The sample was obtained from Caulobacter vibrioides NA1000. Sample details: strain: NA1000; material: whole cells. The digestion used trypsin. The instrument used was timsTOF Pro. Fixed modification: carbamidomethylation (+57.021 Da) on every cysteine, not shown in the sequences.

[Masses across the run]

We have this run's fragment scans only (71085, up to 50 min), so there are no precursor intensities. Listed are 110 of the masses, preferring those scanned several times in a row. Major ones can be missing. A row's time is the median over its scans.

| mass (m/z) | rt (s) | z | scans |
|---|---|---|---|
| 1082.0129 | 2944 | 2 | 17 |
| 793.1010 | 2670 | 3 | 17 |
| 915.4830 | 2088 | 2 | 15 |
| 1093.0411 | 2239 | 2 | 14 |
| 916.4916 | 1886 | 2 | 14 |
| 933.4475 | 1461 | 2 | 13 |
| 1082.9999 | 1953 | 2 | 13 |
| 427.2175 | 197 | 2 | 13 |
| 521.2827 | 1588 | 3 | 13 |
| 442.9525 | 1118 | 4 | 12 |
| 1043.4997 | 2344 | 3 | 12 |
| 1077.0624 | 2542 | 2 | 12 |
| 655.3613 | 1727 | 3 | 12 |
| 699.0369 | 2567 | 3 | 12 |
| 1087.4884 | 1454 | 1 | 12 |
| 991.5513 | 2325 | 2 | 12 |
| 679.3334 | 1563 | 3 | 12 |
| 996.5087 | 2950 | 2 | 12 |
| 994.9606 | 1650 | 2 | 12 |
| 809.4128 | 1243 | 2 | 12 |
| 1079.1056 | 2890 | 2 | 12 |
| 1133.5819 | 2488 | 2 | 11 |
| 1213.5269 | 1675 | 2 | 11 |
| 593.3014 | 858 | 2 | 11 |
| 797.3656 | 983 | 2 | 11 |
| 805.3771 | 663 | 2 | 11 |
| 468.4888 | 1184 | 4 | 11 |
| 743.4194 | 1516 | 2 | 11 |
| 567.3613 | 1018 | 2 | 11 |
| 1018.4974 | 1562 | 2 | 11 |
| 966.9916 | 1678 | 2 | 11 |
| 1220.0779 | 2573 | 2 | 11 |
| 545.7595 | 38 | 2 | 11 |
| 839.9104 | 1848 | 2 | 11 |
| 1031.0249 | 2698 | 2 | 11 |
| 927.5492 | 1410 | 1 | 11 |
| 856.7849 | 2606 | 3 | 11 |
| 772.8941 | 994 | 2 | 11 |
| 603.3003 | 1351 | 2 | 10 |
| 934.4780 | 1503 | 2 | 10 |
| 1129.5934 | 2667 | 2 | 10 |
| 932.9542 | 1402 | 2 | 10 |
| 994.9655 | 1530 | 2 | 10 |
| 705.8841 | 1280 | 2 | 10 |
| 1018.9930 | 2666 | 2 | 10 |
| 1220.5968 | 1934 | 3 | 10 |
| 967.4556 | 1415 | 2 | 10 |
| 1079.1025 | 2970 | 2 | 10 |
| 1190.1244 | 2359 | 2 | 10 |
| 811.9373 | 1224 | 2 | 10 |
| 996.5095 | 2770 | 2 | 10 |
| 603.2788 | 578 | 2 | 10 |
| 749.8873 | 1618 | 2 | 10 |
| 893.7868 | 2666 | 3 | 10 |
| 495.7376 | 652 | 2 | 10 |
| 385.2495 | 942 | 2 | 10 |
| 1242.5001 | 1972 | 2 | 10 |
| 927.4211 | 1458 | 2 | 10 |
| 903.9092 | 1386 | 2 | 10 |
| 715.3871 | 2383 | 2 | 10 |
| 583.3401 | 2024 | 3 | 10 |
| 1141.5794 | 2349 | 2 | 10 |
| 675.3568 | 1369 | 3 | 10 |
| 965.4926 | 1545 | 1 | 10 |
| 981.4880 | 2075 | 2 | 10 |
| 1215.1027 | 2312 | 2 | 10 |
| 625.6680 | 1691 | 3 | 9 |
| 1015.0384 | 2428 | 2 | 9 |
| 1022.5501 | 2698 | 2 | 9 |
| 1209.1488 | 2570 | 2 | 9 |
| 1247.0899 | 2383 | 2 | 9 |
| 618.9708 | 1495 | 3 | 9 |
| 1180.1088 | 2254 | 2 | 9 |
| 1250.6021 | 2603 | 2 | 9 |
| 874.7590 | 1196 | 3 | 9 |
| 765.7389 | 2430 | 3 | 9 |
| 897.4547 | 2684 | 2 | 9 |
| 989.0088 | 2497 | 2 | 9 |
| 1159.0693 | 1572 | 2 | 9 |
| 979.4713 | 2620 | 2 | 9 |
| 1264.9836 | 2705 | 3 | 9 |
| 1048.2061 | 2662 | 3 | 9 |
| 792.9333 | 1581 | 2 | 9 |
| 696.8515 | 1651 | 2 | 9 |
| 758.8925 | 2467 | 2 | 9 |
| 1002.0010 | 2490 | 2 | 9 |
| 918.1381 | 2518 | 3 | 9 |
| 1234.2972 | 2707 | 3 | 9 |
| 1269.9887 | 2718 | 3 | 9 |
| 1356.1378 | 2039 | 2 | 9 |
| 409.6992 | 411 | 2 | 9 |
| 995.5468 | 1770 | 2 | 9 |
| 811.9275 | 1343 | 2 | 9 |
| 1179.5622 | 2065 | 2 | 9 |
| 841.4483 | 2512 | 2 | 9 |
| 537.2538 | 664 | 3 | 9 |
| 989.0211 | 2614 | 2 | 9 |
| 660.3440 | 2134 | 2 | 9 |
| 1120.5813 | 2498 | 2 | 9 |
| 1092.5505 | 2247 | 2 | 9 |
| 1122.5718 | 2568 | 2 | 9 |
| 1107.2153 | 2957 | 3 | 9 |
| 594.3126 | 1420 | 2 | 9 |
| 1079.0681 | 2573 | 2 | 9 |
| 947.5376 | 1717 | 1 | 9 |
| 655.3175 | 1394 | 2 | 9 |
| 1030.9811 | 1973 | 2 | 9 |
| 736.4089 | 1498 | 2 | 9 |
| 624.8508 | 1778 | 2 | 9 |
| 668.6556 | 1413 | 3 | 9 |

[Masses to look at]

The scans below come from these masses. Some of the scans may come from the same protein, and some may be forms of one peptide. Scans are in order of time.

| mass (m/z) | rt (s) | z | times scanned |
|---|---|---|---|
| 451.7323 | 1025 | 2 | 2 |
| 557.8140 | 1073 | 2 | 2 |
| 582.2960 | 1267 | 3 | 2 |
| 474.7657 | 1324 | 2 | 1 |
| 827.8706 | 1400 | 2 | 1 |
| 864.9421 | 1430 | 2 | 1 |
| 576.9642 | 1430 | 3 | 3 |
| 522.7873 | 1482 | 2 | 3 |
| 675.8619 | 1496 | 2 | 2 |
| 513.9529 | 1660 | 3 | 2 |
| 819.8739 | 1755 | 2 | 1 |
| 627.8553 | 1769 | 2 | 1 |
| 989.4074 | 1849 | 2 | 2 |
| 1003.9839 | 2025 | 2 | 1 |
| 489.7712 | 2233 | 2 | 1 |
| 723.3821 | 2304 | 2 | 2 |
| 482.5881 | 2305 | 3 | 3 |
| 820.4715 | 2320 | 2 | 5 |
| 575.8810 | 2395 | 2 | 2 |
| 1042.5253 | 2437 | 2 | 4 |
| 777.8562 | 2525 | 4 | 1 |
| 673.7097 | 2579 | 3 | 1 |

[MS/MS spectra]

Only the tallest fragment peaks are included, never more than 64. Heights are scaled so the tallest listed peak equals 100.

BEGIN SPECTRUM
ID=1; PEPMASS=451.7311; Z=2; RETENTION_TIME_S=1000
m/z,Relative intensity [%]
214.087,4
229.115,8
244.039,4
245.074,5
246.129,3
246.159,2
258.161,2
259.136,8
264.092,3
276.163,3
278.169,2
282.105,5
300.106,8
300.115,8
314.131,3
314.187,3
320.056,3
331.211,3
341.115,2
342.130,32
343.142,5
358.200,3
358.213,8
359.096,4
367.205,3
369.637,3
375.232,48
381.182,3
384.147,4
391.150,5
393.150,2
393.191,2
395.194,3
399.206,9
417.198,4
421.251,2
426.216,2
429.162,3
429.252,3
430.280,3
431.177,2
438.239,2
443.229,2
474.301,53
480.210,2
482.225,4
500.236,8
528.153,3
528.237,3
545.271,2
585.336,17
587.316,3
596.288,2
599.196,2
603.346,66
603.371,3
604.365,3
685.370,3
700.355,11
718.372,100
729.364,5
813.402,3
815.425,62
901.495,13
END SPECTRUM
Best match: SPDEVVTR (0.99)
Assignments: 245.07 int(DE), 258.16 y2-18, 259.14 y2-17, 276.16 y2, 282.11 b3-18, 300.12 b3, 342.13 int(PDE), 358.21 y3-17, 375.23 y3, 399.21 y7-18^2+, 429.16 b4, 474.30 y4, 500.24 a5, 528.24 b5, 585.34 y5-18, 603.35 y5, 700.36 y6-18, 718.37 y6, 815.43 y7

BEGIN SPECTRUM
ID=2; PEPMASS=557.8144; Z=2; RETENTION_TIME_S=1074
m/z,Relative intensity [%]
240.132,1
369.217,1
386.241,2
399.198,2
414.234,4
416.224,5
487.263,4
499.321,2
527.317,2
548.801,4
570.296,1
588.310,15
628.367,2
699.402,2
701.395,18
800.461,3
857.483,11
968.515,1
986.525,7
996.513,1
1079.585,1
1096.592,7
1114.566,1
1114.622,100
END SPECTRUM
Best match: KEGVLTAPSGR (0.99)
Assignments: 240.13 b2-18, 386.24 a4, 399.20 y4-17, 414.23 b4, 416.22 y4, 487.26 y5, 499.32 a5, 527.32 b5, 570.30 y6-18, 588.31 y6, 628.37 b6, 699.40 b7, 701.40 y7, 800.46 y8, 857.48 y9, 968.52 y10-18, 986.53 y10, 1114.62 precursor

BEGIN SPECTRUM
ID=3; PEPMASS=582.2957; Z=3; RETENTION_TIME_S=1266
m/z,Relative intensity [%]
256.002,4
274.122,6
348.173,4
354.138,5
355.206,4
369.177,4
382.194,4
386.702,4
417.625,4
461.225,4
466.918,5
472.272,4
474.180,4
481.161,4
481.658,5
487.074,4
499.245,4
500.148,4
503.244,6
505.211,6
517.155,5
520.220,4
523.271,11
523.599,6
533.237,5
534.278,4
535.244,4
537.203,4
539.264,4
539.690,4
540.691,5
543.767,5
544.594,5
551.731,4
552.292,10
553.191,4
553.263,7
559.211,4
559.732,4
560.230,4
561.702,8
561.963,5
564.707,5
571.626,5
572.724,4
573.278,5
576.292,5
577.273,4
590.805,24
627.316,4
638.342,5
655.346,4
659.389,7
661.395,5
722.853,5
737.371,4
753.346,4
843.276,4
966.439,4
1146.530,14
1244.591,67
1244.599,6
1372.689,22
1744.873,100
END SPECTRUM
Best match: LCVKPPERPDTM(ox)TGK (0.90)
Assignments: 274.12 b2, 461.23 y8^2+, 553.26 y5, 576.29 precursor-18^3+, 1244.59 y11, 1372.69 y12, 1744.87 precursor

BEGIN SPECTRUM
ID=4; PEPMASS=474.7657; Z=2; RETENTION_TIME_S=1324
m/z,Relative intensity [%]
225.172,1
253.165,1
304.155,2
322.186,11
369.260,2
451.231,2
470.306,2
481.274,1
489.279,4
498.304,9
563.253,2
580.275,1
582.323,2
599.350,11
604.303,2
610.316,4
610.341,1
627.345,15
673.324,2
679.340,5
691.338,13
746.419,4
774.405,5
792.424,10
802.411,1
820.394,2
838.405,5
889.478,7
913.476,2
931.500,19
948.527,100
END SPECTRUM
Best match: RLVEEFR (0.99)
Assignments: 253.17 b2-17, 322.19 y2, 369.26 b3, 451.23 y3, 470.31 a4, 481.27 b4-17, 498.30 b4, 580.28 y4, 599.35 a5, 610.32 b5-17, 627.35 b5, 679.34 y5, 746.42 a6, 774.41 b6, 792.42 y6, 948.53 precursor

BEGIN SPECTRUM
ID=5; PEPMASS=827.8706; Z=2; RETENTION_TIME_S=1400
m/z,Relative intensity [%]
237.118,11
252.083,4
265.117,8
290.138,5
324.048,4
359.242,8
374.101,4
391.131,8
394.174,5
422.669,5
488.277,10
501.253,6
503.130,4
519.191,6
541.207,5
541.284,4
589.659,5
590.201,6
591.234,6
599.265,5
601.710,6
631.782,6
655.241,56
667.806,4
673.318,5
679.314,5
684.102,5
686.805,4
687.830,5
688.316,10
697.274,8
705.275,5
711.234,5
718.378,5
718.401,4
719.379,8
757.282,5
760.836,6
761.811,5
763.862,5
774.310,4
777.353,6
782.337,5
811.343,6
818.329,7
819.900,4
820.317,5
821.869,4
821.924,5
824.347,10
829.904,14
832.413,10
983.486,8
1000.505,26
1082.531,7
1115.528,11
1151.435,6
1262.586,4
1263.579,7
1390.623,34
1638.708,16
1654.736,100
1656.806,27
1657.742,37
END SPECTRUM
Best match: TYQM(ox)DPANTEEAIR (0.99)
Assignments: 265.12 b2, 359.24 y3, 391.13 int(QM(ox)D), 488.28 y4, 631.78 y11^2+, 655.24 b5, 686.81 y12-18^2+, 718.38 y6, 777.35 y13^2+, 832.41 y7, 983.49 y9-17, 1000.51 y9, 1115.53 y10, 1262.59 y11, 1390.62 y12, 1654.74 precursor

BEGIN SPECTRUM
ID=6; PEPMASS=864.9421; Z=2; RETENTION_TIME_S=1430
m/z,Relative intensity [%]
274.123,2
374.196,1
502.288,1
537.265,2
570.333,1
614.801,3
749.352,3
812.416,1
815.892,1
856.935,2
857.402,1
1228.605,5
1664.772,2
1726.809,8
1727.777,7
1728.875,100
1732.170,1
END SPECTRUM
Best match: LCVKPPERPDTMTGK (0.90)
Assignments: 274.12 b2, 614.80 y11^2+, 749.35 y7, 1228.61 y11, 1728.88 precursor

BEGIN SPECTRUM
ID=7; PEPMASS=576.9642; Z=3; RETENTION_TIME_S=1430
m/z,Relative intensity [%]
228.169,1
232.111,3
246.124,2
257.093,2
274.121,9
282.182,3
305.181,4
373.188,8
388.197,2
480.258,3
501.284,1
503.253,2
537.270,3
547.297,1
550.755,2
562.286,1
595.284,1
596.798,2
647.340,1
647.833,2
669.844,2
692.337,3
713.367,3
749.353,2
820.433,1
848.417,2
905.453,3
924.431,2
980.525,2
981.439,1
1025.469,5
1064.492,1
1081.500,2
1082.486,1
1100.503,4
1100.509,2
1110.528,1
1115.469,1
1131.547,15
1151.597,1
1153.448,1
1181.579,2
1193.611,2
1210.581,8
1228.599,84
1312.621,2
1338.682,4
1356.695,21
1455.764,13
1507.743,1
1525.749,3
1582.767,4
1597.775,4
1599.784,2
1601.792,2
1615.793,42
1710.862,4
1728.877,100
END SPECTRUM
The same neutral mass as scan 6, at another charge and at about the same time. Recurring here: that scan's b2, y7 and y11.
Best match: LCVKPPERPDTMTGK (0.99)
Assignments: 228.17 int(VK), 246.12 a2, 274.12 b2, 305.18 y3, 373.19 b3, 480.26 int(PPER), 501.28 b4, 537.27 y5, 595.28 int(PERPD), 647.34 b11^2+, 669.84 y12-18^2+, 692.34 int(PPERPD), 749.35 y7, 905.45 y8, 980.53 b8, 1131.55 y10, 1210.58 y11-18, 1228.60 y11, 1338.68 y12-18, 1356.70 y12, 1455.76 y13, 1507.74 b13-18, 1525.75 b13, 1582.77 b14, 1597.78 y14-18, 1615.79 y14, 1728.88 precursor

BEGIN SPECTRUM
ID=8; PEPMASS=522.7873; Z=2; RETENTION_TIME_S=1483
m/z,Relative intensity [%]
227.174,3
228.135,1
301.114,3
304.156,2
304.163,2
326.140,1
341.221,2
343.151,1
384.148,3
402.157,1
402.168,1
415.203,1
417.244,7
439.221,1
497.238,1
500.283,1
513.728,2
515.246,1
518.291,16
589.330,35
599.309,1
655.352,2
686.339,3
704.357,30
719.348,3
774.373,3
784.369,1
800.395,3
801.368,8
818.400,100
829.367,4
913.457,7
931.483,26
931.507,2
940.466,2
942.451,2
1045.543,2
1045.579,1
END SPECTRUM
Best match: ILNDATIER (0.99)
Assignments: 227.17 b2, 228.14 int(LN), 301.11 int(NDA), 304.16 y2, 341.22 b3, 417.24 y3, 439.22 b4-17, 500.28 y4-18, 518.29 y4, 589.33 y5, 686.34 y6-18, 704.36 y6, 800.40 y7-18, 801.37 y7-17, 818.40 y7, 931.48 y8

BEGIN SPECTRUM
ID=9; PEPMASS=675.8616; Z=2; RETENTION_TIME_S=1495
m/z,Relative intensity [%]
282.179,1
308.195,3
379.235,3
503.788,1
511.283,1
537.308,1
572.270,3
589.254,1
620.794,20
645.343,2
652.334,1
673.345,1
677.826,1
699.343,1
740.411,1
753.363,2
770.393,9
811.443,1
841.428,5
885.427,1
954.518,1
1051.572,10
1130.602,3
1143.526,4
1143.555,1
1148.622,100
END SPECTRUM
Best match: TTPPLAPYPHTR (0.99)
Assignments: 282.18 int(PLA), 308.20 int(PPL), 379.24 int(PPLA), 673.35 y5, 753.36 y6-17, 770.39 y6, 841.43 y7, 954.52 y8, 1051.57 y9, 1130.60 y10-18, 1148.62 y10

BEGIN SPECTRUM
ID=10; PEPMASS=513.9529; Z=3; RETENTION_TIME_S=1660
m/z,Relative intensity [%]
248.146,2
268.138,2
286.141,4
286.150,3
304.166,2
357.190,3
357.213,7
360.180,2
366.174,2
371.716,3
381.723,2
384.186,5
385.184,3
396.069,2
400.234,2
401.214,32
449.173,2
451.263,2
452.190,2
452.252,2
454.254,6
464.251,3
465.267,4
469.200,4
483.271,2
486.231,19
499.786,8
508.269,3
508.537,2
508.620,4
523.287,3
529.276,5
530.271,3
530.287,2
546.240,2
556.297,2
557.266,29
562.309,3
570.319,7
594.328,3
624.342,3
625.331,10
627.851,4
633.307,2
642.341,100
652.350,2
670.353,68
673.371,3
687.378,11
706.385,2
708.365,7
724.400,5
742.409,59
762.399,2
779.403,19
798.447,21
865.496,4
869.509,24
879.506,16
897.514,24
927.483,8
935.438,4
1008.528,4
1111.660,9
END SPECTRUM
Best match: ERAEALKVEIPER (0.99)
Assignments: 268.14 b2-18, 286.15 b2, 304.17 y2, 357.19 b3, 357.21 int(KVE), 384.19 y3-17, 401.21 y3, 469.20 b4-17, 486.23 b4, 529.28 a5, 557.27 b5, 570.32 b10^2+, 625.33 y5-18, 627.85 y11^2+, 652.35 b6-18, 670.35 b6, 724.40 y6-18, 742.41 y6, 798.45 b7, 879.51 b8-18, 897.51 b8

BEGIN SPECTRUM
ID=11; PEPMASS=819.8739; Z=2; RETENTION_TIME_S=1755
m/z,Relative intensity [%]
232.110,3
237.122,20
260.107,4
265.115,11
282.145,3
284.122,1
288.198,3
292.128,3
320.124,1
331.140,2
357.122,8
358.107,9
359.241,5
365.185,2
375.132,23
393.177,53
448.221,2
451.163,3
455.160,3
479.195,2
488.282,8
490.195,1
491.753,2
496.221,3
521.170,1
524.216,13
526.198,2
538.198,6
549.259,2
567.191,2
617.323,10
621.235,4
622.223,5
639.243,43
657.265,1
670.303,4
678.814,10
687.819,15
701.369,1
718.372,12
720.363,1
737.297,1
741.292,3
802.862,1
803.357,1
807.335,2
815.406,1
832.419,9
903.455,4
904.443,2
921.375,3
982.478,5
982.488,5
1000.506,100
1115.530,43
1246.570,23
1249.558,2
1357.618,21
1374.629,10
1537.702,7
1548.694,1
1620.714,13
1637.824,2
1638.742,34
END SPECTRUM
Against scan 5, this peptide measures about 15.99 Da lighter. Shared peaks include that scan's b2, y3, y4, y6, y7, y9 and y10. Moved by the same mass: that scan's b5 to 639.24, y11 to 1246.57, y12 to 1374.63.
Best match: TYQMDPANTEEAIR (0.99)
Assignments: 232.11 int(QM-28), 237.12 a2, 260.11 int(QM), 265.12 b2, 284.12 int(DPA), 292.13 int(YQ), 359.24 y3, 365.19 a3, 375.13 int(QMD), 393.18 b3, 488.28 y4, 491.75 y9-18^2+, 496.22 a4, 524.22 b4, 538.20 int(YQMD), 549.26 y10-18^2+, 617.32 y5, 621.24 b5-18, 622.22 b5-17, 639.24 b5, 678.81 y12-18^2+, 687.82 y12^2+, 718.37 y6, 807.34 b7, 832.42 y7, 903.46 y8, 921.38 b8, 982.49 y9-18, 1000.51 y9, 1115.53 y10, 1246.57 y11, 1374.63 y12, 1537.70 y13, 1638.74 precursor

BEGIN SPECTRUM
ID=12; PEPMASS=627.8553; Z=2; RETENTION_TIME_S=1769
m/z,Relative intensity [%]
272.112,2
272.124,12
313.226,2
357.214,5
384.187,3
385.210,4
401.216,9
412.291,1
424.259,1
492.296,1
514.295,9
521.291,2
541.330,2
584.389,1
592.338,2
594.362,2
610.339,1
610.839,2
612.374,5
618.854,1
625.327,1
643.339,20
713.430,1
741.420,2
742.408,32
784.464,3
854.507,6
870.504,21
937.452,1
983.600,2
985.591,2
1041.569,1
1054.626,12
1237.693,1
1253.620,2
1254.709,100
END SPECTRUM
Against scan 10, the neutral mass is about 285.14 Da lighter. Recurring here: that scan's y3 and y6. Moved by the same mass: that scan's b5 to 272.12 (b3 here), b6 to 385.21 (b4 here), b8 to 612.37 (b6 here).
Best match: AEALKVEIPER (0.99)
Assignments: 272.12 b3, 313.23 int(ALK), 357.21 a4, 384.19 y3-17, 385.21 b4, 401.22 y3, 412.29 int(ALKV), 492.30 y8^2+, 514.30 y4, 592.34 y10^2+, 594.36 b6-18, 612.37 b6, 618.85 precursor-18^2+, 625.33 y5-18, 643.34 y5, 741.42 b7, 742.41 y6, 854.51 b8, 870.50 y7, 983.60 y8, 1054.63 y9, 1254.71 precursor

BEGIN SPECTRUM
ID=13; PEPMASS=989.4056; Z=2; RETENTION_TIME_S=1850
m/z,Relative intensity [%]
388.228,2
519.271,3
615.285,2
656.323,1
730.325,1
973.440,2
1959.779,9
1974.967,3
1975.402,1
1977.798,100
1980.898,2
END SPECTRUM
Best match: GGVNTWDCDEMGHMNVR (0.90)
Assignments: 388.23 y3, 519.27 y4, 615.29 b6, 656.32 y5, 730.33 b7, 973.44 y8, 1977.80 precursor

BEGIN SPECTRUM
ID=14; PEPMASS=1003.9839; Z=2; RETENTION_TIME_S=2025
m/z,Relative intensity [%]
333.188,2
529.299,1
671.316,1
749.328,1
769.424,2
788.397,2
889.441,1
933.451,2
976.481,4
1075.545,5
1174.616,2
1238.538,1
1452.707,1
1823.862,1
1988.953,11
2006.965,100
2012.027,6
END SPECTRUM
Best match: EALSGDNVWHEPSPAEIR (0.60) / something unlisted (0.40)
Assignments: 769.42 y7, 1238.54 b11, 2006.97 precursor
Likely co-fragmented peptide: LANGSIDYVVSTNQNVASR (2+, m/z 1004.50): 333.19 y3, 788.40 y7, 976.48 y9, 1075.55 y10, 1174.62 y11, 1452.71 y13

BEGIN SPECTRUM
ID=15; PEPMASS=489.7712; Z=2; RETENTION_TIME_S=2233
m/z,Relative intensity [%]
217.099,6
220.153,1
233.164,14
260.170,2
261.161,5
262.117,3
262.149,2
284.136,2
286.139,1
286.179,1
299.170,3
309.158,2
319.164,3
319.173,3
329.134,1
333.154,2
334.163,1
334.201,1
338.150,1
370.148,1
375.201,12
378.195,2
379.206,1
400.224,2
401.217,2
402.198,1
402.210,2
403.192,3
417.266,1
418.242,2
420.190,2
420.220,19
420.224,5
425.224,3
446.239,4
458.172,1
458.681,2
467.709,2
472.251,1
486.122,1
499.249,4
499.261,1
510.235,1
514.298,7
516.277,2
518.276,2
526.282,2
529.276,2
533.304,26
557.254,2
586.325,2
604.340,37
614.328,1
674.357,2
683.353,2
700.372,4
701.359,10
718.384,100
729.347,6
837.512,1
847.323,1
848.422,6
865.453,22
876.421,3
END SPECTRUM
Best match: LFNALTGSR (0.99)
Assignments: 233.16 a2, 261.16 b2, 262.12 int(FN), 262.15 y2, 299.17 int(NAL), 319.17 y3, 333.15 int(FNA), 375.20 b3, 402.21 y4-18, 403.19 y4-17, 418.24 a4, 420.22 y4, 446.24 b4, 516.28 y5-17, 533.30 y5, 586.33 y6-18, 604.34 y6, 700.37 b7-17, 701.36 y7-17, 718.38 y7, 848.42 y8-17, 865.45 y8

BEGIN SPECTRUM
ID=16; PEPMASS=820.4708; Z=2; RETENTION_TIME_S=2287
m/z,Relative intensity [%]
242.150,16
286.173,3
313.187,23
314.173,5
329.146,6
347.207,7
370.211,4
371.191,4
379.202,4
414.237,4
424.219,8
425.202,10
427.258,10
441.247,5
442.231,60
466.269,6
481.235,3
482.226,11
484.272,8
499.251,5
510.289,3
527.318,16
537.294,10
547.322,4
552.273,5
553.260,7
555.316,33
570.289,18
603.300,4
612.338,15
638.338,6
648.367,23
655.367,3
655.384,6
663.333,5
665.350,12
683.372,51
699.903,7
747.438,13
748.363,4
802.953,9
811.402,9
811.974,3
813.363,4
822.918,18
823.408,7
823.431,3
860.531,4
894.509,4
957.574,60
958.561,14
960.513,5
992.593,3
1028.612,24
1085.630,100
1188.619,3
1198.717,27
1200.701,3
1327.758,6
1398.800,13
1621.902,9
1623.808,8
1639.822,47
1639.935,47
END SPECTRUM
Best match: LQAEIGAPIVTTVATR (0.99)
Assignments: 242.15 b2, 313.19 b3, 314.17 int(AEI), 329.15 int(QAE), 347.21 y3, 371.19 int(AEIG), 414.24 a4, 424.22 b4-18, 425.20 b4-17, 442.23 b4, 527.32 a5, 547.32 y5, 555.32 b5, 612.34 b6, 648.37 y6, 655.38 y13-18^2+, 683.37 b7, 699.90 y14^2+, 747.44 y7, 860.53 y8, 957.57 y9, 1028.61 y10, 1085.63 y11, 1198.72 y12, 1327.76 y13, 1398.80 y14, 1639.94 precursor

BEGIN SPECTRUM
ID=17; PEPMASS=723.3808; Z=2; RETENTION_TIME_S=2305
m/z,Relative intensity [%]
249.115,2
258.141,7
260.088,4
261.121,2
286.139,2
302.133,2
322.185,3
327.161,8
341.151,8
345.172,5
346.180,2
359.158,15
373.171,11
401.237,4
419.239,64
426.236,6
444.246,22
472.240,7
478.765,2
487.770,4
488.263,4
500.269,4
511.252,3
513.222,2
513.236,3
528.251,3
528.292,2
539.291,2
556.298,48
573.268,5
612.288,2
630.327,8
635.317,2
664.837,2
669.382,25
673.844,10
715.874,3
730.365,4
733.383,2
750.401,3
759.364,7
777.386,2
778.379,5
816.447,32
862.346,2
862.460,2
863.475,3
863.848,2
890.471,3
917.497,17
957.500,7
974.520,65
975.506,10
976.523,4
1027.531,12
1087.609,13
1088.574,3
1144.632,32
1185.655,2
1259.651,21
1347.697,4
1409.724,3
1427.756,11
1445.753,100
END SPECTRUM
Best match: VSDGIGTFIHPFR (0.99)
Assignments: 260.09 int(SDG), 286.14 int(DGI), 302.13 b3, 322.19 y2, 341.15 b4-18, 359.16 b4, 373.17 int(SDGI), 419.24 y3, 444.25 a5, 472.24 b5, 478.77 y8-18^2+, 487.77 y8^2+, 511.25 b6-18, 556.30 y4, 612.29 b7-18, 630.33 y11^2+, 664.84 y12-18^2+, 669.38 y5, 673.84 y12^2+, 759.36 b8-18, 777.39 b8, 816.45 y6, 862.46 a9, 890.47 b9, 917.50 y7, 957.50 y8-17, 974.52 y8, 1027.53 b10, 1087.61 y9, 1144.63 y10, 1259.65 y11, 1445.75 precursor

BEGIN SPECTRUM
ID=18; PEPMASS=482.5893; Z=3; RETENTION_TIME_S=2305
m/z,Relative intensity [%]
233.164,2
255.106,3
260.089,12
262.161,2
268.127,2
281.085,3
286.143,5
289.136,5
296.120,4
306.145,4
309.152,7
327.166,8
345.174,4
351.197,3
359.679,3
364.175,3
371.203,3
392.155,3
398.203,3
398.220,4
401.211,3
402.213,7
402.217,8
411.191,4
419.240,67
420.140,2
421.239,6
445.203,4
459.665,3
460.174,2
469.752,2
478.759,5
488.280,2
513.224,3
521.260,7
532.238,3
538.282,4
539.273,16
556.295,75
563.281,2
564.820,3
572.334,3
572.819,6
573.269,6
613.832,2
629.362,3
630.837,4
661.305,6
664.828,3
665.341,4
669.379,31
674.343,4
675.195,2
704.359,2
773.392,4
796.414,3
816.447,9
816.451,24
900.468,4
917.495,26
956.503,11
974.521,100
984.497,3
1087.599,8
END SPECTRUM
The same neutral mass as scan 17, at another charge and at about the same time. The peaks in common include scan 17's y3, y4, y5, y6, y7, y8 and y9.
Best match: VSDGIGTFIHPFR (0.99)
Assignments: 260.09 int(SDG), 306.15 int(GTF), 398.22 int(FIH), 402.21 y3-17, 419.24 y3, 478.76 y8-18^2+, 539.27 y4-17, 556.30 y4, 572.82 y10^2+, 664.83 y12-18^2+, 665.34 y12-17^2+, 669.38 y5, 816.45 y6, 900.47 y7-17, 917.50 y7, 956.50 y8-18, 974.52 y8, 1087.60 y9

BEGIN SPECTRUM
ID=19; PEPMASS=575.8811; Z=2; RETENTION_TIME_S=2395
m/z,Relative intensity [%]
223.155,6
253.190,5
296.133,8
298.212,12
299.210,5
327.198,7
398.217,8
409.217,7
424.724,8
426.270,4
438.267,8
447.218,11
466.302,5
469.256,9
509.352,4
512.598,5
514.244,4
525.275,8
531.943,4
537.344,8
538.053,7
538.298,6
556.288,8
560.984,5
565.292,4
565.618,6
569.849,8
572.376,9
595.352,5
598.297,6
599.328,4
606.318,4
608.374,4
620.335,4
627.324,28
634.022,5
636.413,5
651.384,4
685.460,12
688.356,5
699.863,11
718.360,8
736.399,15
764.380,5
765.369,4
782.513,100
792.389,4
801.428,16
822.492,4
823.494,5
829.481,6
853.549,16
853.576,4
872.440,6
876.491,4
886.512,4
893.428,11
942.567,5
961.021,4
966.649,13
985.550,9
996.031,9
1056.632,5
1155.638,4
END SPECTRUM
Best match: IALAPIGVAVVK (0.99)
Assignments: 298.21 b3, 466.30 b5, 572.38 y6, 636.41 b7, 685.46 y7, 782.51 y8, 853.55 y9

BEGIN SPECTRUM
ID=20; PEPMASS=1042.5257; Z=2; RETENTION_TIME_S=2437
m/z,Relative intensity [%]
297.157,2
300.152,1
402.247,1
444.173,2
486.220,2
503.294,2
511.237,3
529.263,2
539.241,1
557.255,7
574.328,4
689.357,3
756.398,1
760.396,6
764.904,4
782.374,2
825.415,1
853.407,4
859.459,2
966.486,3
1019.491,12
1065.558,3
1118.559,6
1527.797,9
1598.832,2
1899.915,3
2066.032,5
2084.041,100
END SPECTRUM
Best match: LAGEDAPQALVCVADATNLR (0.99)
Assignments: 297.16 int(APQ), 402.25 y3, 486.22 b5, 503.29 y4, 529.26 a6, 539.24 b6-18, 557.26 b6, 574.33 y5, 689.36 y6, 760.40 y7, 782.37 b8, 825.42 a9, 853.41 b9, 859.46 y8, 966.49 b10, 1019.49 y9, 1065.56 b11, 1118.56 y10, 1527.80 y14, 1598.83 y15, 1899.92 y18, 2084.04 precursor

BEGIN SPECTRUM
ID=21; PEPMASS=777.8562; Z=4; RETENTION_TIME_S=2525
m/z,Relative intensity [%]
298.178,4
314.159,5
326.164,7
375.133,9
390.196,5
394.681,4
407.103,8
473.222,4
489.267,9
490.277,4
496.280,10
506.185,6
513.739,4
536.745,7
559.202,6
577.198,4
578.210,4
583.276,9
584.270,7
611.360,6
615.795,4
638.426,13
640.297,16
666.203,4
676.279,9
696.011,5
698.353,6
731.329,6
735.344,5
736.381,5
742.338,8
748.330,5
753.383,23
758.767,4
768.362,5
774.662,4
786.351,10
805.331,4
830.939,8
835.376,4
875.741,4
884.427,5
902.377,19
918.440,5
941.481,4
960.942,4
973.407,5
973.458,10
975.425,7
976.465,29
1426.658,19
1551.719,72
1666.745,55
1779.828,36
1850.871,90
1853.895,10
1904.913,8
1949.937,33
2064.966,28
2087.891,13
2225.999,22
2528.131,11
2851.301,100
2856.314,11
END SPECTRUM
Best match: DAAPEVGIMCDVALDPFTDHGHDGVVEGGK (0.90)
Assignments: 375.13 int(CDV), 390.20 y4, 407.10 int(MCD), 489.27 y5, 496.28 int(PEVGI), 583.28 b6, 640.30 b7, 742.34 y21^3+, 753.38 b8, 875.74 y25^3+, 884.43 b9, 1551.72 y15, 1666.75 y16, 1779.83 y17, 1850.87 y18, 1949.94 y19, 2064.97 y20, 2851.30 y27

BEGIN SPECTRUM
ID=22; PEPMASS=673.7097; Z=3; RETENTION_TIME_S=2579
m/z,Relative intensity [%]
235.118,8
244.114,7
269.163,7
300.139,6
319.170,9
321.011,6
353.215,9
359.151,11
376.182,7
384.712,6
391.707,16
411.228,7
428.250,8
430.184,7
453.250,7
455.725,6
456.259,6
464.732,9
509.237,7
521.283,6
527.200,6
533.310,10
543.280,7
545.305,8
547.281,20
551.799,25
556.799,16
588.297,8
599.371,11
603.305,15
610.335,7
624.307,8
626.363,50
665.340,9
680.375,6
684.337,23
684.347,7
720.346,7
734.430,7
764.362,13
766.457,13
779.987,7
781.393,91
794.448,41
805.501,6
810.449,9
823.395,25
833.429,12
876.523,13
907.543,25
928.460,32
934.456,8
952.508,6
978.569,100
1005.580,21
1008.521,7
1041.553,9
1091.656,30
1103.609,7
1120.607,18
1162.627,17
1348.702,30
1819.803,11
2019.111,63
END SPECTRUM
Best match: ARDLGIPAIAIFPHIDGSR (0.99)
Assignments: 235.12 int(PH), 319.17 y3, 353.22 int(PAIA), 455.73 y8-18^2+, 456.26 b4, 464.73 y8^2+, 521.28 y9^2+, 547.28 y5, 556.80 y10^2+, 626.36 b6, 684.35 y6, 764.36 y7-17, 766.46 a8, 781.39 y7, 794.45 b8, 907.54 b9, 928.46 y8, 978.57 b10, 1041.55 y9, 1091.66 b11, 2019.11 precursor

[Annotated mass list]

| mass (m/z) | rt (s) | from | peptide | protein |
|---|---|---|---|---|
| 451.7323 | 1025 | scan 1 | SPDEVVTR | Ferrous iron transport protein B (A0A0H3C5G5) |
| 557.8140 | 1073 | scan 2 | KEGVLTAPSGR | Ferrous iron transport protein B (A0A0H3C5G5) |
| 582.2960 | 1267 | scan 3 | LCVKPPERPDTM(ox)TGK | Ferrous iron transport protein B (A0A0H3C5G5) |
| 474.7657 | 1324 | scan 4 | RLVEEFR | Delta-aminolevulinic acid dehydratase (A0A0H3C809) |
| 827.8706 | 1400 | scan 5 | TYQM(ox)DPANTEEAIR | Delta-aminolevulinic acid dehydratase (A0A0H3C809) |
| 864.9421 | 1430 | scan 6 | LCVKPPERPDTMTGK | Ferrous iron transport protein B (A0A0H3C5G5) |
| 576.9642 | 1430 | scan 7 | LCVKPPERPDTMTGK | Ferrous iron transport protein B (A0A0H3C5G5) |
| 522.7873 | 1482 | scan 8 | ILNDATIER | Delta-aminolevulinic acid dehydratase (A0A0H3C809) |
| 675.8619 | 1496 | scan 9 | TTPPLAPYPHTR | Delta-aminolevulinic acid dehydratase (A0A0H3C809) |
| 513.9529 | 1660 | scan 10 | ERAEALKVEIPER | Hot dog superfamily thioesterase (A0A0H3C3E4) |
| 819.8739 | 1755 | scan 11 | TYQMDPANTEEAIR | Delta-aminolevulinic acid dehydratase (A0A0H3C809) |
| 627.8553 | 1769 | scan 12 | AEALKVEIPER | Hot dog superfamily thioesterase (A0A0H3C3E4) |
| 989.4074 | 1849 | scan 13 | GGVNTWDCDEMGHMNVR | Hot dog superfamily thioesterase (A0A0H3C3E4) |
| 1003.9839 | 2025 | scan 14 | EALSGDNVWHEPSPAEIR (uncertain) | Ferrous iron transport protein B (A0A0H3C5G5), if the peptide is right |
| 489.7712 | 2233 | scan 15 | LFNALTGSR | Ferrous iron transport protein B (A0A0H3C5G5) |
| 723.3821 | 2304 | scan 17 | VSDGIGTFIHPFR | Hot dog superfamily thioesterase (A0A0H3C3E4) |
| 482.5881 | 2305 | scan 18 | VSDGIGTFIHPFR | Hot dog superfamily thioesterase (A0A0H3C3E4) |
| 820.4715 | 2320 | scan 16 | LQAEIGAPIVTTVATR | Ferrous iron transport protein B (A0A0H3C5G5) |
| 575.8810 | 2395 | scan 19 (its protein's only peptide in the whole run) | IALAPIGVAVVK | Inner membrane protein YccF (A0A0H3CBF4) (rests on one peptide) |
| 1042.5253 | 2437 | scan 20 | LAGEDAPQALVCVADATNLR | Ferrous iron transport protein B (A0A0H3C5G5) |
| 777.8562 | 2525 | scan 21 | DAAPEVGIMCDVALDPFTDHGHDGVVEGGK | Delta-aminolevulinic acid dehydratase (A0A0H3C809) |
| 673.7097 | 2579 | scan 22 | ARDLGIPAIAIFPHIDGSR | Delta-aminolevulinic acid dehydratase (A0A0H3C809) |

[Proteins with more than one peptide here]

- Scans 1, 2, 3, 6, 7, 15, 16 and 20: 6 peptides of Ferrous iron transport protein B (CCNA_00749, A0A0H3C5G5). These scans cover residues 31-39, 53-63, 80-87, 94-113, 151-166 and 213-227 of its 631 residues. Scan 14 may belong here too.
- Scans 4, 5, 8, 9, 11, 21 and 22: 6 peptides of Delta-aminolevulinic acid dehydratase (CCNA_01409, A0A0H3C809). These scans cover residues 2-13, 73-91, 115-153, 229-242 and 269-275 of its 334 residues.
- Scans 10, 12, 13, 17 and 18: 4 peptides of Hot dog superfamily thioesterase (CCNA_00361, A0A0H3C3E4). These scans cover residues 15-31, 136-148 and 201-213 of its 315 residues.